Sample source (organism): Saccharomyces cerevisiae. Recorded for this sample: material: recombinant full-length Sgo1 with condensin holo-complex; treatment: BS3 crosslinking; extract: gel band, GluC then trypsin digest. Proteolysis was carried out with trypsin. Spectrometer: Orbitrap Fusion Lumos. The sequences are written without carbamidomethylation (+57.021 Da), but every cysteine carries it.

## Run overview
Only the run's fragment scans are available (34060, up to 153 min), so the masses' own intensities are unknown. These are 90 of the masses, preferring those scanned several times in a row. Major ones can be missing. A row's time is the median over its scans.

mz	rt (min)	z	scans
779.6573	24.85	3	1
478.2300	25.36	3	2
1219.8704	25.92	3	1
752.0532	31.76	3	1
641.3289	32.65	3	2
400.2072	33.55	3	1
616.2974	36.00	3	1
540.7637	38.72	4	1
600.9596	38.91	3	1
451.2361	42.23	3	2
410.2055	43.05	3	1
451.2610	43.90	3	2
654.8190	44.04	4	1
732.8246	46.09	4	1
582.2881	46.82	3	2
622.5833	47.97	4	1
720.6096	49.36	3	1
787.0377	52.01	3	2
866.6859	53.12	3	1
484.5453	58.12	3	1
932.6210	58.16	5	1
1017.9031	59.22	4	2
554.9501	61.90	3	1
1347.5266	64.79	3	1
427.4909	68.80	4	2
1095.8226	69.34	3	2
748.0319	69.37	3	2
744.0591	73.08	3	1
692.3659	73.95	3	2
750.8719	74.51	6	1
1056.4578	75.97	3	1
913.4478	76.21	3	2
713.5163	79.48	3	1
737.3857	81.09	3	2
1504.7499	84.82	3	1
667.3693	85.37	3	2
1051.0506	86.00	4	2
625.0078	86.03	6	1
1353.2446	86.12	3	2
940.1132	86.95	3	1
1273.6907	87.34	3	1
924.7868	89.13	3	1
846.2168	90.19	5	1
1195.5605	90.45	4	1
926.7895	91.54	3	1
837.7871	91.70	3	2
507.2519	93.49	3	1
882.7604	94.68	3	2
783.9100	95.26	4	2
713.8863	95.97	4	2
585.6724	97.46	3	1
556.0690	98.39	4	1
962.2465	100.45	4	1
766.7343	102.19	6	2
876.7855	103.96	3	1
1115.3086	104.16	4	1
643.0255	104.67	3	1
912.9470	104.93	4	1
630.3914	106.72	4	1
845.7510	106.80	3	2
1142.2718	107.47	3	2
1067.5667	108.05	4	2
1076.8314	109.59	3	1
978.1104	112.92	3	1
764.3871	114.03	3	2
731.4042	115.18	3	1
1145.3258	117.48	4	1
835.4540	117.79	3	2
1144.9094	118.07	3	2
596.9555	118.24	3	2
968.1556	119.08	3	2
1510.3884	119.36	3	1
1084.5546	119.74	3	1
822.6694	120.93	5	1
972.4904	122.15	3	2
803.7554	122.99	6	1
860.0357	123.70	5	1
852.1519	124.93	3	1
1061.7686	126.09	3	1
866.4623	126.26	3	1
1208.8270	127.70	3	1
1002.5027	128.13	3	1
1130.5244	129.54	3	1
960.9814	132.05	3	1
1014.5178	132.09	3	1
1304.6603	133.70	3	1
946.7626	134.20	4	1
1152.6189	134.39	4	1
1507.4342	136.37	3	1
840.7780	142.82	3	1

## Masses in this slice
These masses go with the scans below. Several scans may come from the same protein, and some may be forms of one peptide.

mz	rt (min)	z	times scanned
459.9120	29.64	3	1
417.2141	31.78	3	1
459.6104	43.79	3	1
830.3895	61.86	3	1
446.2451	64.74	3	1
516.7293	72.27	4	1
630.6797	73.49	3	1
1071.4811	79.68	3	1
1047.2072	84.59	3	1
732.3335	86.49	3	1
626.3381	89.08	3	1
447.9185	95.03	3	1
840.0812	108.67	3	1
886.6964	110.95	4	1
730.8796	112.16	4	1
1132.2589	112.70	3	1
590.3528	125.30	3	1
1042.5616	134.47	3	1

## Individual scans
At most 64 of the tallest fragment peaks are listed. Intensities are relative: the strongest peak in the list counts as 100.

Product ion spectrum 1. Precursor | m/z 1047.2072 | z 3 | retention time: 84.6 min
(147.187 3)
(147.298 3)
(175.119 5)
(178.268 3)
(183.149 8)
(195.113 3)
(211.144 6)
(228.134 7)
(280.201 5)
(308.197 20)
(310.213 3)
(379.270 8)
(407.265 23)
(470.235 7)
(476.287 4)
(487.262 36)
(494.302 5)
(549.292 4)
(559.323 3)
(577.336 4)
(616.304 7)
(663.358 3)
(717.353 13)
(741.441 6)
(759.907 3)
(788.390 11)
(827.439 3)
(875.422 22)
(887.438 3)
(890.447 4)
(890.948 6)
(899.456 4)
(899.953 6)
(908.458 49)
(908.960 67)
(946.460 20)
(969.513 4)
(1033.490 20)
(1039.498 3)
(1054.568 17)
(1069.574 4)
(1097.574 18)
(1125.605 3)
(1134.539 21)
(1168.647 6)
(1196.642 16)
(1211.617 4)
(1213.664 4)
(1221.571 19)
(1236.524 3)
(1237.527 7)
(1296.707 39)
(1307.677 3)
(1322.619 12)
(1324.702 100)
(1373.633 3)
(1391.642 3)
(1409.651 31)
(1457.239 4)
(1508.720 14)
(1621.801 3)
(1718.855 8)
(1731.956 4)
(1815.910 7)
Best candidate: INPLFRPTDAAQPPIVSTSTSASATEPTNR
Confidence: almost certain
What each peak is: {"y_1": 175.119, "y_4": 487.262, "y_5": 616.304, "y_6": 717.353, "y_7": 788.390, "y_8": 875.422, "y_9": 946.460, "y_10": 1033.490, "y_11": 1134.539, "y_12": 1221.571, "y_13": 1322.619, "y_14": 1409.651, "y_15": 1508.720, "y_16": 1621.801, "y_17": 1718.855, "y_18": 1815.910, "y_18++": 908.458, "b_2": 228.134, "b_6": 741.441, "b_9": 1054.568, "b_10": 1125.605, "b_11": 1196.642, "b_12": 1324.702, "b_14++": 759.907, "b_21++": 1097.574, "y_4-NH3": 470.235, "y_14-H2O": 1391.642, "y_18-H2O++": 899.456, "y_18-NH3++": 899.953, "b_12-NH3": 1307.677, "a_11": 1168.647, "a_12": 1296.707, "PL-CO internal": 183.149, "PP internal": 195.113, "PL internal": 211.144, "PPI internal": 308.197, "PIV internal": 310.213, "PPIV internal": 407.265, "y_18++ M+1": 908.960}

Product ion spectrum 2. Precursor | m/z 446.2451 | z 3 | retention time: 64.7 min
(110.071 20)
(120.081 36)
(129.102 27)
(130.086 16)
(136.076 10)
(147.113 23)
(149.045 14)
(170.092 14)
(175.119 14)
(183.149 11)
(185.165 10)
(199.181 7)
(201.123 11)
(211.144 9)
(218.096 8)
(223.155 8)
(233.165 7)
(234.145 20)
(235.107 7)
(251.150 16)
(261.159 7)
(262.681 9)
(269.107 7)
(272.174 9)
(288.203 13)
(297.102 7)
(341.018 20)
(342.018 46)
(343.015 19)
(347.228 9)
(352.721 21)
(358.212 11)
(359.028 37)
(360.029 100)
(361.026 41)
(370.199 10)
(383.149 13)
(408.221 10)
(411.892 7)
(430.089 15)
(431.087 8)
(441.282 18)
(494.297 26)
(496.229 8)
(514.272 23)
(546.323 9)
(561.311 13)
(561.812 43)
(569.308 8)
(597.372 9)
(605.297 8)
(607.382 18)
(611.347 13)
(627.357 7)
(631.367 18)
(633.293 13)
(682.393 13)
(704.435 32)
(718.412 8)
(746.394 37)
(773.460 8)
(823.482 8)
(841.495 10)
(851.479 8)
Best candidate: NMHLHPLFLSK
Confidence: almost certain
What each peak is: {"y_1": 147.113, "y_2": 234.145, "y_3": 347.228, "y_4": 494.297, "y_5": 607.382, "y_6": 704.435, "y_6++": 352.721, "y_7": 841.495, "y_9++": 546.323, "b_3": 383.149, "b_4": 496.229, "b_5": 633.293, "y_1-H2O": 129.102, "y_1-NH3": 130.086, "y_7-H2O": 823.482, "a_2": 218.096, "a_5": 605.297, "PLF internal": 358.212, "Imm-H": 110.071, "Imm-F": 120.081}

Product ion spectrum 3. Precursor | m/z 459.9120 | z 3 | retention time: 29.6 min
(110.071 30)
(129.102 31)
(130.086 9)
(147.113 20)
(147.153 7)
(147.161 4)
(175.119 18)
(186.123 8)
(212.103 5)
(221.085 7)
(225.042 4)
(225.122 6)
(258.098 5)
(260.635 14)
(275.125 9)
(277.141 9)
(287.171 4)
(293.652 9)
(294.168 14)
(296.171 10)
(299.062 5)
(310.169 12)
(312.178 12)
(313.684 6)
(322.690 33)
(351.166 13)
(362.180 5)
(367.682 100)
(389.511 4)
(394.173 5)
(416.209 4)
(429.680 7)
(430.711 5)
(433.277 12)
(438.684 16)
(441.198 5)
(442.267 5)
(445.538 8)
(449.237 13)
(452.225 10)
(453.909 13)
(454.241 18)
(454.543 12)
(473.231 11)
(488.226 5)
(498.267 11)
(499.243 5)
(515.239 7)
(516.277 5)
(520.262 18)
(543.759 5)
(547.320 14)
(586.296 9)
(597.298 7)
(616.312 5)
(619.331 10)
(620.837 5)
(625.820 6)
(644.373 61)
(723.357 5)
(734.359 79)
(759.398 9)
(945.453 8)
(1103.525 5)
Best candidate: HRPEVDPNTGKK
Confidence: almost certain
What each peak is: {"y_1": 147.113, "y_4": 433.277, "y_5": 547.320, "y_6": 644.373, "y_6++": 322.690, "y_7": 759.398, "y_11++": 620.837, "b_2": 294.168, "b_4": 520.262, "b_4++": 260.635, "b_5": 619.331, "b_5++": 310.169, "b_6": 734.359, "b_6++": 367.682, "b_7++": 416.209, "b_8": 945.453, "b_8++": 473.231, "b_10": 1103.525, "b_11++": 616.312, "y_1-H2O": 129.102, "y_1-NH3": 130.086, "y_6-H2O++": 313.684, "b_2-NH3": 277.141, "b_9-NH3++": 515.239, "p-H2O+++": 453.909, "p-NH3+++": 454.241, "GK internal": 186.123, "PN internal": 212.103, "TGK internal": 287.171, "PEVD internal": 441.198, "PNTGK internal": 498.267, "Imm-H": 110.071}

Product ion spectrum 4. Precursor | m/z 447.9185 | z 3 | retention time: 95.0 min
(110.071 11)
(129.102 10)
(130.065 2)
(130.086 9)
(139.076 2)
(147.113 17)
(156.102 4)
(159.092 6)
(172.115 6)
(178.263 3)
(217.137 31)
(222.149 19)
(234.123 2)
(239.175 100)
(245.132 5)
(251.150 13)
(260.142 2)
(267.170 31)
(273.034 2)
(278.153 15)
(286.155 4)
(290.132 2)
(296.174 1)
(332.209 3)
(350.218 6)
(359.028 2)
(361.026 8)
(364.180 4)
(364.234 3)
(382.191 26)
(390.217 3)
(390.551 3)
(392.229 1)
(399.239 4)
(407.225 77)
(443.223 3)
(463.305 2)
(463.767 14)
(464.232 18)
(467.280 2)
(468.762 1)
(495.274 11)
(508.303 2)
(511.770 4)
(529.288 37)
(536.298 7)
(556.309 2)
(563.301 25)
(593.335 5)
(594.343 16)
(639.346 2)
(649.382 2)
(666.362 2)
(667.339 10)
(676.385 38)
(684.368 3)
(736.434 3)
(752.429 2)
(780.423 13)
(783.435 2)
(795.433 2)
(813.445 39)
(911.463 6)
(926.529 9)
Best candidate: unidentified

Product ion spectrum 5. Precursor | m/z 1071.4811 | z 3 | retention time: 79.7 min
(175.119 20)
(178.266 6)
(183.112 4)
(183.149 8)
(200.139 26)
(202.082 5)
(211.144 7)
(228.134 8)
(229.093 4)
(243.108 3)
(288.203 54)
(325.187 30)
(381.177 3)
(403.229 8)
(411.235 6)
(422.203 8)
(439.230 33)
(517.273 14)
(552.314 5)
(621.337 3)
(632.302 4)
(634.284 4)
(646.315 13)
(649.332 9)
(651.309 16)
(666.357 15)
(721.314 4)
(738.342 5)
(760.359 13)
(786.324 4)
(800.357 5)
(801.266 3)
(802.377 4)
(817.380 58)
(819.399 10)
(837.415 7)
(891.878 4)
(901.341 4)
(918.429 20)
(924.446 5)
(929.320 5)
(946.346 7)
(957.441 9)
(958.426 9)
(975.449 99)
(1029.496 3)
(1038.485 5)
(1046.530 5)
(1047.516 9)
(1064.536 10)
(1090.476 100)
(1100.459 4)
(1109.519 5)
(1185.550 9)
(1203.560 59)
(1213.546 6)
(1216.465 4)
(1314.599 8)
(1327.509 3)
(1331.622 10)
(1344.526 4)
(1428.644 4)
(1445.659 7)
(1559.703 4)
Best candidate: NLPLNNPDSVSNADDSNNQLDGTGNENDIR
Confidence: almost certain
What each peak is: {"y_1": 175.119, "y_2": 288.203, "y_3": 403.229, "y_4": 517.273, "y_5": 646.315, "y_6": 760.359, "y_7": 817.380, "y_8": 918.429, "y_9": 975.449, "y_10": 1090.476, "y_11": 1203.560, "y_12": 1331.622, "y_13": 1445.659, "y_14": 1559.703, "b_2": 228.134, "b_3": 325.187, "b_5": 552.314, "b_6": 666.357, "b_10": 1064.536, "y_7-NH3": 800.357, "y_9-H2O": 957.441, "y_9-NH3": 958.426, "y_11-H2O": 1185.550, "y_12-NH3": 1314.599, "y_13-NH3": 1428.644, "b_6-NH3": 649.332, "b_10-H2O": 1046.530, "b_10-NH3": 1047.516, "a_2": 200.139, "LP-CO internal": 183.149, "SN internal": 202.082, "LP internal": 211.144, "NN internal": 229.093, "NQ internal": 243.108, "PLNN internal": 439.230, "PLNNPD internal": 651.309}

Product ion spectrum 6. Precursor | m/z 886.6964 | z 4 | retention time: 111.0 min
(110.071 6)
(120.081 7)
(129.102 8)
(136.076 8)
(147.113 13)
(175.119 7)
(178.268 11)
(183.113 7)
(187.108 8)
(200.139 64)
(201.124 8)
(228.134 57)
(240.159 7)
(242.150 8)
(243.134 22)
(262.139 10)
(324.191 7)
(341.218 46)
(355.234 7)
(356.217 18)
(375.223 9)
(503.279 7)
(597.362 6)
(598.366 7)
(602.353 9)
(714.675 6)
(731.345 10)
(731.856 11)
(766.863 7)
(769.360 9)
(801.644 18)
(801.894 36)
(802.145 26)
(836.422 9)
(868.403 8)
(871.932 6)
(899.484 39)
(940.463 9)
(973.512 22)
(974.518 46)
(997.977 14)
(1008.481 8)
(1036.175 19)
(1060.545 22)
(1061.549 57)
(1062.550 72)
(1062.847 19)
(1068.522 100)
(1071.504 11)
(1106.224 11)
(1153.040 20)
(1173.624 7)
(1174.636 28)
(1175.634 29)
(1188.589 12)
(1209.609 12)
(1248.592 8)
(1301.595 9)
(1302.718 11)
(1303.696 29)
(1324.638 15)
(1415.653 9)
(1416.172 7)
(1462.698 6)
Best candidate: NLIPPAFRPLMYDEQSPIHDFYPAEVQLDK
Confidence: almost certain
What each peak is: {"y_1": 147.113, "y_2": 262.139, "y_3": 375.223, "y_4": 503.279, "y_5": 602.353, "y_8": 899.484, "y_9": 1062.550, "y_10": 1209.609, "y_11": 1324.638, "y_12++": 731.345, "y_14++": 836.422, "y_17++": 1008.481, "y_26+++": 1036.175, "y_27+++": 1068.522, "y_27++++": 801.644, "y_28+++": 1106.224, "b_2": 228.134, "b_3": 341.218, "y_1-H2O": 129.102, "b_3-NH3": 324.191, "b_25-H2O++": 1462.698, "a_2": 200.139, "QL internal": 242.150, "Imm-H": 110.071, "Imm-F": 120.081, "Imm-Y": 136.076, "y_27++++ M+1": 801.894, "y_27++++ M+2": 802.145}

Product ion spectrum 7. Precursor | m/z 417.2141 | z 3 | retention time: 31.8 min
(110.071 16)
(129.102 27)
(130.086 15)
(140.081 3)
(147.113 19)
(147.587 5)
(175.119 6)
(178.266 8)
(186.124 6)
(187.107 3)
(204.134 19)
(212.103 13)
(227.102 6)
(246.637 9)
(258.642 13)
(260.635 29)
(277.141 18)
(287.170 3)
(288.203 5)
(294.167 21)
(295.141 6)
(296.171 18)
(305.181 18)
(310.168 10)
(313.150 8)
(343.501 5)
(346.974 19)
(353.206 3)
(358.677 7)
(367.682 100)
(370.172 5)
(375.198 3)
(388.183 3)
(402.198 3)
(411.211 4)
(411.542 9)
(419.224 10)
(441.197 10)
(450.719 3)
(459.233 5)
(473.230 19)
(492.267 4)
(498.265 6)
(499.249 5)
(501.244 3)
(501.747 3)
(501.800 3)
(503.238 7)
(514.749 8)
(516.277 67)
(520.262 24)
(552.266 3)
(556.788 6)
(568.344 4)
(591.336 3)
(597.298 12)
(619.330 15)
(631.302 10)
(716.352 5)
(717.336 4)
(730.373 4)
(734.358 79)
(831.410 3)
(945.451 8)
Relative to scan 3, the neutral mass is about 128.09 Da lighter. The peaks in common include scan 3's b_4++, b_5, b_5++, b_6, b_6++, b_8, b_8++ and y_1. Shifted by that mass, divided by the ion's charge: scan 3's b_11++ to 552.266 (b_10++ here), y_4 to 305.181 (y_3 here), y_5 to 419.224 (y_4 here), y_6 to 516.277 (y_5 here), y_6++ to 258.642 (y_5++ here).
Best candidate: HRPEVDPNTGK
Confidence: almost certain
What each peak is: {"y_1": 147.113, "y_2": 204.134, "y_3": 305.181, "y_4": 419.224, "y_5": 516.277, "y_5++": 258.642, "y_6": 631.302, "y_7": 730.373, "y_10++": 556.788, "b_2": 294.167, "b_2++": 147.587, "b_4": 520.262, "b_4++": 260.635, "b_5": 619.330, "b_5++": 310.168, "b_6": 734.358, "b_6++": 367.682, "b_7": 831.410, "b_8": 945.451, "b_8++": 473.230, "b_10++": 552.266, "y_1-H2O": 129.102, "y_1-NH3": 130.086, "y_2-H2O": 186.124, "y_2-NH3": 187.107, "y_3-H2O": 287.170, "y_4-NH3": 402.198, "y_5-H2O": 498.265, "y_5-NH3": 499.249, "b_2-NH3": 277.141, "b_4-NH3": 503.238, "b_6-H2O": 716.352, "b_6-NH3": 717.336, "b_6-H2O++": 358.677, "b_9-H2O++": 514.749, "a_4": 492.267, "a_5": 591.336, "p-H2O+++": 411.211, "p-NH3+++": 411.542, "PN internal": 212.103, "PE internal": 227.102, "PNT-H2O internal": 295.141, "PNT internal": 313.150, "PNTG internal": 370.172, "PEVD internal": 441.197, "Imm-H": 110.071}

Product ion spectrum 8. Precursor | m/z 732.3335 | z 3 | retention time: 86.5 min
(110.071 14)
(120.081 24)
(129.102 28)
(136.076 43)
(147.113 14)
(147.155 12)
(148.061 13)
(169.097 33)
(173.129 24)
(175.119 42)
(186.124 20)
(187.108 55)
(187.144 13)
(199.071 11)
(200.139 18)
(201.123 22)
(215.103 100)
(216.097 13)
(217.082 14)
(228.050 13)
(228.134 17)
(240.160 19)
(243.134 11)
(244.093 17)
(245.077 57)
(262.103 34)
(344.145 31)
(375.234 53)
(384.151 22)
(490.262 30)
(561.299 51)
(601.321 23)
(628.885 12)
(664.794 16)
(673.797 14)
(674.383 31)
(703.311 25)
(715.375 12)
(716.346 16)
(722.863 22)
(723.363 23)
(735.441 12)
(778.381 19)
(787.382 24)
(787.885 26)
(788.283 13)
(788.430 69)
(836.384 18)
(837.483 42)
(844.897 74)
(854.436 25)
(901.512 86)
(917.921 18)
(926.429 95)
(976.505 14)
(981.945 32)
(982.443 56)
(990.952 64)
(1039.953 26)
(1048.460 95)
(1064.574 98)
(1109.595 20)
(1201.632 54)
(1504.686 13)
Best candidate: VDEYDENEHYLNLADSLR
Confidence: almost certain
What each peak is: {"y_1": 175.119, "y_3": 375.234, "y_4": 490.262, "y_5": 561.299, "y_6": 674.383, "y_7": 788.430, "y_8": 901.512, "y_9": 1064.574, "y_10": 1201.632, "y_10++": 601.321, "y_12++": 722.863, "y_13++": 787.382, "y_14++": 844.897, "y_15++": 926.429, "y_16++": 990.952, "y_17++": 1048.460, "b_2": 215.103, "b_3": 344.145, "y_13-H2O++": 778.381, "y_14-NH3++": 836.384, "y_15-NH3++": 917.921, "y_16-H2O++": 981.945, "y_16-NH3++": 982.443, "y_17-NH3++": 1039.953, "a_2": 187.108, "SL-CO internal": 173.129, "LN-CO internal": 200.139, "SL internal": 201.123, "EN-CO internal": 216.097, "DE-CO internal": 217.082, "LN internal": 228.134, "EN internal": 244.093, "DE internal": 245.077, "Imm-H": 110.071, "Imm-Y": 136.076, "y_12++ M+1": 723.363, "y_13++ M+1": 787.885}

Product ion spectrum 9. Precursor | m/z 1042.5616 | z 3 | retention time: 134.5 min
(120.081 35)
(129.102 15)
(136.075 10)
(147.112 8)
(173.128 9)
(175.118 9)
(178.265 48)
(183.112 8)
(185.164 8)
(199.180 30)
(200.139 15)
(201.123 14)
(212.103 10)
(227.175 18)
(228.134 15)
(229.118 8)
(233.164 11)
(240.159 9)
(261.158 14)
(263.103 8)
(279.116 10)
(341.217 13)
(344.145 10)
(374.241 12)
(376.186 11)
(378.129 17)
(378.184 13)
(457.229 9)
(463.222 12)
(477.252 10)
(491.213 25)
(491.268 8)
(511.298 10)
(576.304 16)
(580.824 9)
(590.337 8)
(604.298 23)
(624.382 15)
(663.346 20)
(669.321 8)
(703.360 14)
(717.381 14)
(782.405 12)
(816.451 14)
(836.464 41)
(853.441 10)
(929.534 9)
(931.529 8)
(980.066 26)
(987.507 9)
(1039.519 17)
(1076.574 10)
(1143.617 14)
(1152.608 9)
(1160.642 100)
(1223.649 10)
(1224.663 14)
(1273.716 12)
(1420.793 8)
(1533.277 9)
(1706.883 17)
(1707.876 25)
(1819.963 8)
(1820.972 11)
Best candidate: ILDDFILVMFVIGNDFLPNLPDLHLNK
Confidence: almost certain
What each peak is: {"y_1": 147.112, "y_2": 261.158, "y_3": 374.241, "y_4": 511.298, "y_5": 624.382, "y_7": 836.464, "y_10": 1160.642, "y_10++": 580.824, "y_11": 1273.716, "y_12": 1420.793, "y_15": 1706.883, "y_16": 1819.963, "b_2": 227.175, "b_4": 457.229, "b_5": 604.298, "b_6": 717.381, "b_8": 929.534, "y_1-H2O": 129.102, "y_8-H2O": 931.529, "y_10-NH3": 1143.617, "a_2": 199.180, "a_5": 576.304, "NL-CO internal": 200.139, "LD-CO internal": 201.123, "PN internal": 212.103, "NL internal": 228.134, "LD internal": 229.118, "DF internal": 263.103, "MF internal": 279.116, "LDD internal": 344.145, "DFI internal": 376.186, "DDF internal": 378.129, "VMF internal": 378.184, "VMFV internal": 477.252, "LDDF internal": 491.213, "LVMF internal": 491.268, "Imm-F": 120.081, "y_15 M+1": 1707.876, "y_16 M+1": 1820.972}

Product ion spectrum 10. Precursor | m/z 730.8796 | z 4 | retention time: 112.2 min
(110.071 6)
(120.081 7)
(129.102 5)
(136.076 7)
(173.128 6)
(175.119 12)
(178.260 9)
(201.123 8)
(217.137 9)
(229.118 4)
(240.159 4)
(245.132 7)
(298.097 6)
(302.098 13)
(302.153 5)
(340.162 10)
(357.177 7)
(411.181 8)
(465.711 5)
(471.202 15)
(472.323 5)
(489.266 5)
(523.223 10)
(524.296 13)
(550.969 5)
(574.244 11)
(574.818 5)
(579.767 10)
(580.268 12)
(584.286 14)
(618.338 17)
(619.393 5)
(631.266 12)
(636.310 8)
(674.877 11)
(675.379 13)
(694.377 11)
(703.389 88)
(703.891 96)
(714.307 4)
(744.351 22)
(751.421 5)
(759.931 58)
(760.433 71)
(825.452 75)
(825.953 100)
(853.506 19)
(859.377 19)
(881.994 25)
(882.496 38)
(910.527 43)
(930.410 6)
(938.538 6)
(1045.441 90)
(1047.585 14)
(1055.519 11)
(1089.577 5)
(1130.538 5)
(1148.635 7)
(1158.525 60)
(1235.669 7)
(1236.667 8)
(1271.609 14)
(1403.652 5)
Best candidate: HCIYGLDADLIMLGLSTHGPHFALLR
Confidence: almost certain
What each peak is: {"y_1": 175.119, "y_4": 472.323, "y_5": 619.393, "y_7": 853.506, "y_8": 910.527, "y_9": 1047.585, "y_9++": 524.296, "y_10": 1148.635, "y_10++": 574.818, "y_11": 1235.669, "y_11++": 618.338, "y_12++": 674.877, "y_13++": 703.389, "y_14++": 759.931, "y_15++": 825.452, "y_16++": 881.994, "y_17++": 938.538, "b_2": 298.097, "b_3": 411.181, "b_4": 574.244, "b_5": 631.266, "b_6": 744.351, "b_7": 859.377, "b_8": 930.410, "b_8++": 465.711, "b_9": 1045.441, "b_9++": 523.223, "b_10": 1158.525, "b_10++": 579.767, "b_11": 1271.609, "b_11++": 636.310, "y_13-H2O++": 694.377, "y_14-NH3++": 751.421, "a_10": 1130.538, "LS-CO internal": 173.128, "LS internal": 201.123, "IM-CO internal": 217.137, "LD internal": 229.118, "IM internal": 245.132, "DAD internal": 302.098, "MLG internal": 302.153, "GLDA internal": 357.177, "Imm-H": 110.071, "Imm-F": 120.081, "Imm-Y": 136.076, "b_10++ M+1": 580.268, "y_12++ M+1": 675.379, "y_13++ M+1": 703.891, "y_14++ M+1": 760.433, "y_15++ M+1": 825.953, "y_16++ M+1": 882.496, "y_11 M+1": 1236.667}

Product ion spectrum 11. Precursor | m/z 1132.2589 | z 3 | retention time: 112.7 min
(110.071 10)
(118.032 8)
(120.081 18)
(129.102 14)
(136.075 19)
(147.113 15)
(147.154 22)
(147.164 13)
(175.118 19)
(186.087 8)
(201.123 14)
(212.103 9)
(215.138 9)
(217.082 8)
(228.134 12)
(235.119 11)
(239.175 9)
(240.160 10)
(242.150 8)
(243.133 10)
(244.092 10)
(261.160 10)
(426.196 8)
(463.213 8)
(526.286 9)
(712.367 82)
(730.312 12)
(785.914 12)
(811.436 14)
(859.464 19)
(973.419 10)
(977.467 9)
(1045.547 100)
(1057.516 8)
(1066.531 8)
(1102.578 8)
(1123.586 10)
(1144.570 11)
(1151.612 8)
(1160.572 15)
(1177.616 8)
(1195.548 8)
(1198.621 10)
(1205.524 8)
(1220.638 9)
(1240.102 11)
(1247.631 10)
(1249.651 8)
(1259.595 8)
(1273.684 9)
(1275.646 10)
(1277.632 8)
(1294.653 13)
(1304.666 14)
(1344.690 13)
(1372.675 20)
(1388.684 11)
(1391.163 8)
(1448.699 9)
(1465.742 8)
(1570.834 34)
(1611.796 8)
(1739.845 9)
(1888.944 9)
Best candidate: no peptide assigned

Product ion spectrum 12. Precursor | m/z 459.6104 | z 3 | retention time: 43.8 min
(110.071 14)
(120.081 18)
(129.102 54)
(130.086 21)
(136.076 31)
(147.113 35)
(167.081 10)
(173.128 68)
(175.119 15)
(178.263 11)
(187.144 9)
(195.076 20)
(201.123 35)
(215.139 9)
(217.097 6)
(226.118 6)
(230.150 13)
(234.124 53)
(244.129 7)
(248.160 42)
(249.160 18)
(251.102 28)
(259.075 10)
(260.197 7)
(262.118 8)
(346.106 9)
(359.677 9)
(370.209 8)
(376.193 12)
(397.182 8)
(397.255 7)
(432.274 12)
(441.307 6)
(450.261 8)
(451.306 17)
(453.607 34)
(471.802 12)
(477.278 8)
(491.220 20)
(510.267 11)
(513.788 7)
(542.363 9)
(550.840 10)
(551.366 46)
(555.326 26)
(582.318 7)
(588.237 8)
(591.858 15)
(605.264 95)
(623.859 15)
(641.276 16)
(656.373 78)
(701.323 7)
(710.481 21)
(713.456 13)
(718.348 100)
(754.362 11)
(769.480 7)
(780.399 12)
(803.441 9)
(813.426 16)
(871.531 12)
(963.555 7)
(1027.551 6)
Best candidate: no confident match

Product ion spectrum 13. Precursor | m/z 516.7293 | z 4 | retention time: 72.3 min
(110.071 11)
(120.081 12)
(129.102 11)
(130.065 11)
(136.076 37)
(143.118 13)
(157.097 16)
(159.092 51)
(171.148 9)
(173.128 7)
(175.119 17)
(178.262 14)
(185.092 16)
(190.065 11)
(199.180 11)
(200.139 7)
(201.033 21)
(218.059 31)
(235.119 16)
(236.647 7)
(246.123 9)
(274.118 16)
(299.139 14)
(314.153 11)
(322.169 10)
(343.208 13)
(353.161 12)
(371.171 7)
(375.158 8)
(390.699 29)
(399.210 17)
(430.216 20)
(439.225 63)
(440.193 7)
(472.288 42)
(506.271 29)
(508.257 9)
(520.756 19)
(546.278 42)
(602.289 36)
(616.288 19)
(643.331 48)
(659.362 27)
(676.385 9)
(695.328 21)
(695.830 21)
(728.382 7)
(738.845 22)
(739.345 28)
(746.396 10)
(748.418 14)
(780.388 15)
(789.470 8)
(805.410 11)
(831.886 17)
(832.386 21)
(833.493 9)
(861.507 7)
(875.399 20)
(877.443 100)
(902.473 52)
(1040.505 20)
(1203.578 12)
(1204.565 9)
Best candidate: GCPSWSWYYPHHYAPR
Confidence: almost certain
What each peak is: {"y_1": 175.119, "y_3": 343.208, "y_4": 506.271, "y_5": 643.331, "y_5++": 322.169, "y_6": 780.388, "y_6++": 390.699, "y_7": 877.443, "y_7++": 439.225, "y_8": 1040.505, "y_8++": 520.756, "y_9": 1203.578, "y_9++": 602.289, "y_10++": 695.328, "y_11++": 738.845, "y_12++": 831.886, "y_13++": 875.399, "y_14+++": 616.288, "b_2": 218.059, "a_2": 190.065, "PS-CO internal": 157.097, "PS internal": 185.092, "PH internal": 235.119, "SW-CO internal": 246.123, "SW internal": 274.118, "PSW-H2O internal": 353.161, "PSW internal": 371.171, "Imm-H": 110.071, "Imm-Y": 136.076, "Imm-W": 159.092, "y_10++ M+1": 695.830, "y_11++ M+1": 739.345, "y_12++ M+1": 832.386}

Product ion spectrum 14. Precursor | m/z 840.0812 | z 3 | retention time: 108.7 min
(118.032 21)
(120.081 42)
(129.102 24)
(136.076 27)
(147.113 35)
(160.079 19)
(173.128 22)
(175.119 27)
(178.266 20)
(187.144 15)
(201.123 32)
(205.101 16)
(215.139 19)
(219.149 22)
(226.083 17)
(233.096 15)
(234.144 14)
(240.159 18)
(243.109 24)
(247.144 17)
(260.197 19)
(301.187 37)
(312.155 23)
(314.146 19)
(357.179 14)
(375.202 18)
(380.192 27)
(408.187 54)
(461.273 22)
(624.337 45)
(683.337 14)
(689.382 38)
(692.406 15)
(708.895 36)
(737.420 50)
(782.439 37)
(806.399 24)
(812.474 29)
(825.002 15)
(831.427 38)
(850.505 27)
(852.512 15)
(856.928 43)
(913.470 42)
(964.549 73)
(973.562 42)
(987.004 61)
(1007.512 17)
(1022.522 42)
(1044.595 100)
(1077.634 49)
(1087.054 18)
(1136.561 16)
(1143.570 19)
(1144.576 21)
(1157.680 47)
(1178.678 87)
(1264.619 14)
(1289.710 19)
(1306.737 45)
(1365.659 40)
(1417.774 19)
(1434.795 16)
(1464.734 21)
Best candidate: MTNQAFLTFVTQEEADRFLEK
Confidence: almost certain
What each peak is: {"y_1": 147.113, "y_5": 692.406, "y_8": 1007.512, "y_9": 1136.561, "y_10": 1264.619, "y_11": 1365.659, "y_11++": 683.337, "y_12": 1464.734, "y_14++": 856.928, "y_15++": 913.470, "y_16++": 987.004, "y_17++": 1022.522, "y_19++": 1143.570, "b_2": 233.096, "y_1-H2O": 129.102, "a_2": 205.101, "NQA internal": 314.146, "LTFV internal": 461.273, "Imm-F": 120.081}

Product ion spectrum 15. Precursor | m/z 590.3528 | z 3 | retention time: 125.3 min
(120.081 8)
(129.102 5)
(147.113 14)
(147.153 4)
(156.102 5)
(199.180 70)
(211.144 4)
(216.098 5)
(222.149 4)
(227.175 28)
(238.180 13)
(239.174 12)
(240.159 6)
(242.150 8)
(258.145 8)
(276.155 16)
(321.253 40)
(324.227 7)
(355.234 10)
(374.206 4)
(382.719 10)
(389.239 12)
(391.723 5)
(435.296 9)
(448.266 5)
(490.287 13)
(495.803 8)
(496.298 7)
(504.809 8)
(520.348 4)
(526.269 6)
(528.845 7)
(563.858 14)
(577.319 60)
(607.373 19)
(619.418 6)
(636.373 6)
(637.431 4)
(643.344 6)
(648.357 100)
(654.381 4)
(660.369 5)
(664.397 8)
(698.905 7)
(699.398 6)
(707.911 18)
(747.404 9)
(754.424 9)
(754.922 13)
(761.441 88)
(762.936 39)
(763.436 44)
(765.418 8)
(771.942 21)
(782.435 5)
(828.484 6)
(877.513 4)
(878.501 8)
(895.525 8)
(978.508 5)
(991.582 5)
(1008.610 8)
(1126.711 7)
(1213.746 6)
Best candidate: LIQDKYIQKEHLIK
Confidence: about even
What each peak is: {"y_1": 147.113, "y_7": 895.525, "y_7++": 448.266, "y_8": 1008.610, "y_8++": 504.809, "y_11++": 707.911, "y_12++": 771.942, "y_13++": 828.484, "b_2": 227.175, "b_3": 355.234, "y_1-H2O": 129.102, "y_7-H2O": 877.513, "y_7-NH3": 878.501, "y_8-NH3": 991.582, "y_8-H2O++": 495.803, "y_8-NH3++": 496.298, "y_11-H2O++": 698.905, "y_11-NH3++": 699.398, "y_12-H2O++": 762.936, "y_12-NH3++": 763.436, "a_2": 199.180}

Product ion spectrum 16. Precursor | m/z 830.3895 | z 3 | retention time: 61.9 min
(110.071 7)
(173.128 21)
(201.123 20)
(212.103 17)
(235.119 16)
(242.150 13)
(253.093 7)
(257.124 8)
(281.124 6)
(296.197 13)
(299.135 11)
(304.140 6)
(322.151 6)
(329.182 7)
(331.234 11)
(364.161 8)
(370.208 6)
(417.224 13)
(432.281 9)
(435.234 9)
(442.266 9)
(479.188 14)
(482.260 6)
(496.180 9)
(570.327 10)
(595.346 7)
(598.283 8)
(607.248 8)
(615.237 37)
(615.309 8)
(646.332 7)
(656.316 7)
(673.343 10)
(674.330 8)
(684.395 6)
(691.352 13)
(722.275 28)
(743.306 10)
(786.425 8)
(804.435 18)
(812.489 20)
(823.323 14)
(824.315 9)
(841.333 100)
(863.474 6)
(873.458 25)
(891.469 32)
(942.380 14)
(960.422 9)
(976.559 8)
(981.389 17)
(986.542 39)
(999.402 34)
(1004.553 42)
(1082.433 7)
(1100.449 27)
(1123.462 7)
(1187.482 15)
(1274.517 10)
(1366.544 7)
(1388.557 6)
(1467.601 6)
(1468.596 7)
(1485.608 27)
Best candidate: LSLQQPHSIPNSSTGTPEHDQDT
Confidence: almost certain
What each peak is: {"y_5": 615.237, "y_7": 841.333, "y_8": 942.380, "y_9": 999.402, "y_10": 1100.449, "y_11": 1187.482, "y_12": 1274.517, "y_13": 1388.557, "y_14": 1485.608, "y_14++": 743.306, "y_18++": 960.422, "b_2": 201.123, "b_4": 442.266, "b_5": 570.327, "b_7": 804.435, "b_8": 891.469, "b_9": 1004.553, "y_7-H2O": 823.323, "y_9-H2O": 981.389, "y_10-H2O": 1082.433, "y_14-H2O": 1467.601, "y_14-NH3": 1468.596, "b_3-H2O": 296.197, "b_7-H2O": 786.425, "b_9-H2O": 986.542, "a_2": 173.128, "a_8": 863.474, "a_9": 976.559, "PN internal": 212.103, "PH internal": 235.119, "LQ internal": 242.150, "HD internal": 253.093, "QQ internal": 257.124, "PNS-H2O internal": 281.124, "PNS internal": 299.135, "PHS-H2O internal": 304.140, "PHS internal": 322.151, "SLQ internal": 329.182, "PEH internal": 364.161, "LQQ internal": 370.208, "PHSI internal": 435.234, "PEHD internal": 479.188, "HDQD internal": 496.180, "PEHDQ internal": 607.248, "PHSIPN internal": 646.332, "PEHDQD internal": 722.275, "Imm-H": 110.071}

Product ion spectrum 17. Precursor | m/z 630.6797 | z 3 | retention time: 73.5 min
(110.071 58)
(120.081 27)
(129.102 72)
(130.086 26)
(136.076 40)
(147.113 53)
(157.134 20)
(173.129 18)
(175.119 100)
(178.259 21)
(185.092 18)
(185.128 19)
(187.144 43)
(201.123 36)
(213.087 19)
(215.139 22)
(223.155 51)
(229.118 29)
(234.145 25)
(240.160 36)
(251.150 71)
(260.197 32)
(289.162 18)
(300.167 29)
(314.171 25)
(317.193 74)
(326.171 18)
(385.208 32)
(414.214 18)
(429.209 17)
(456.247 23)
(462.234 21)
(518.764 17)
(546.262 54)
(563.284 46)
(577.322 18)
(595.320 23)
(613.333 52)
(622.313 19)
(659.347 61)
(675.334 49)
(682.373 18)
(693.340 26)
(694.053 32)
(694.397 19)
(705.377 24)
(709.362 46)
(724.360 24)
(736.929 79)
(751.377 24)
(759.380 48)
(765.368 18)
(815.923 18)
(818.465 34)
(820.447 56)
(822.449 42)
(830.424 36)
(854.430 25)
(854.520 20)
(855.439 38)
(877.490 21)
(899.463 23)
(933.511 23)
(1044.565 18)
Best candidate: HLYLGSLDHAQNPALLK
Confidence: almost certain
What each peak is: {"y_1": 147.113, "y_2": 260.197, "y_3++": 187.144, "y_13++": 682.373, "y_15++": 820.447, "b_2": 251.150, "b_3": 414.214, "b_8": 899.463, "b_9++": 518.764, "b_12++": 675.334, "b_14++": 759.380, "b_15++": 815.923, "y_1-H2O": 129.102, "y_1-NH3": 130.086, "a_2": 223.155, "Imm-H": 110.071, "Imm-Y": 136.076}

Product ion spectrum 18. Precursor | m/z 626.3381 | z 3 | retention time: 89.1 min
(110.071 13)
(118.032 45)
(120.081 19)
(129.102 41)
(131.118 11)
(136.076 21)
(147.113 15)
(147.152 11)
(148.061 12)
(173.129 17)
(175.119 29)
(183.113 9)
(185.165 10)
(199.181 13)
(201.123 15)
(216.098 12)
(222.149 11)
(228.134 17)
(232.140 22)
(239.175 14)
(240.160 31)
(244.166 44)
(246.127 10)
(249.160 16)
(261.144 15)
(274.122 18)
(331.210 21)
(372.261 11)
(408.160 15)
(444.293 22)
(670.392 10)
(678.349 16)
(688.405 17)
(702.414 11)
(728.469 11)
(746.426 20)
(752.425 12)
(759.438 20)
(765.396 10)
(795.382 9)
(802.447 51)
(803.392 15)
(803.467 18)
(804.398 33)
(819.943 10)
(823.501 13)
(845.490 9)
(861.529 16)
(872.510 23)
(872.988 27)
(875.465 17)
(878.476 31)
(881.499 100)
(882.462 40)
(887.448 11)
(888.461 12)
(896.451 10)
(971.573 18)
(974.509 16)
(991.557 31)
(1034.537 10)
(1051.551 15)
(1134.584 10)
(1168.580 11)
Best candidate: ICTYIDHLFQTIKPK
Confidence: almost certain
What each peak is: {"y_1": 147.113, "y_2": 244.166, "y_3": 372.261, "y_11++": 670.392, "y_13++": 802.447, "y_14++": 882.462, "b_2": 274.122, "y_1-H2O": 129.102, "a_2": 246.127, "Imm-H": 110.071, "Imm-F": 120.081, "Imm-Y": 136.076}

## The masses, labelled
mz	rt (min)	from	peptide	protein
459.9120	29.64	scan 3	HRPEVDPNTGKK	UTR1
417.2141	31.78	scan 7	HRPEVDPNTGK	UTR1
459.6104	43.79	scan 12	no label	-
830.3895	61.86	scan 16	LSLQQPHSIPNSSTGTPEHDQDT	EUC1
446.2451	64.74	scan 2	NMHLHPLFLSK	XRN1
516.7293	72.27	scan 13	GCPSWSWYYPHHYAPR	XRN1
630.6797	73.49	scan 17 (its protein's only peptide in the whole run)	HLYLGSLDHAQNPALLK	PPS1 (rests on one peptide)
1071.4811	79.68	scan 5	NLPLNNPDSVSNADDSNNQLDGTGNENDIR	EUC1
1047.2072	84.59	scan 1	INPLFRPTDAAQPPIVSTSTSASATEPTNR	EUC1
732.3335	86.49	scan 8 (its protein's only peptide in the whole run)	VDEYDENEHYLNLADSLR	ECL1 (rests on one peptide)
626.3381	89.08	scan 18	ICTYIDHLFQTIKPK	XRN1
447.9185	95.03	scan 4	no label	-
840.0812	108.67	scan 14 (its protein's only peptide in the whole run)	MTNQAFLTFVTQEEADRFLEK	MUD1 (rests on one peptide)
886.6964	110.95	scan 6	NLIPPAFRPLMYDEQSPIHDFYPAEVQLDK	XRN1
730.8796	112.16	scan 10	HCIYGLDADLIMLGLSTHGPHFALLR	XRN1
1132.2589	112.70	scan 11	no label	-
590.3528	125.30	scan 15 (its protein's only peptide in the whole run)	LIQDKYIQKEHLIK (only a guess)	ADE2, if the peptide is right (rests on one peptide)
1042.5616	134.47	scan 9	ILDDFILVMFVIGNDFLPNLPDLHLNK	XRN1

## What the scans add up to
- Scans 1, 5 and 16: 3 peptides of Transcription factor-like protein EUC1 (EUC1, Q04461). These scans cover residues 61-90, 257-286 and 440-462 of its 462 residues.
- Scans 2, 6, 9, 10, 13 and 18: 6 peptides of 5'-3' exoribonuclease 1 (XRN1, P22147). These scans cover residues 64-78, 200-225, 277-303, 551-566, 602-631 and 990-1000 of its 1528 residues.
- Scans 3 and 7: 2 peptides of NAD(+) kinase (UTR1, P21373). These scans cover residues 277-288 of its 530 residues.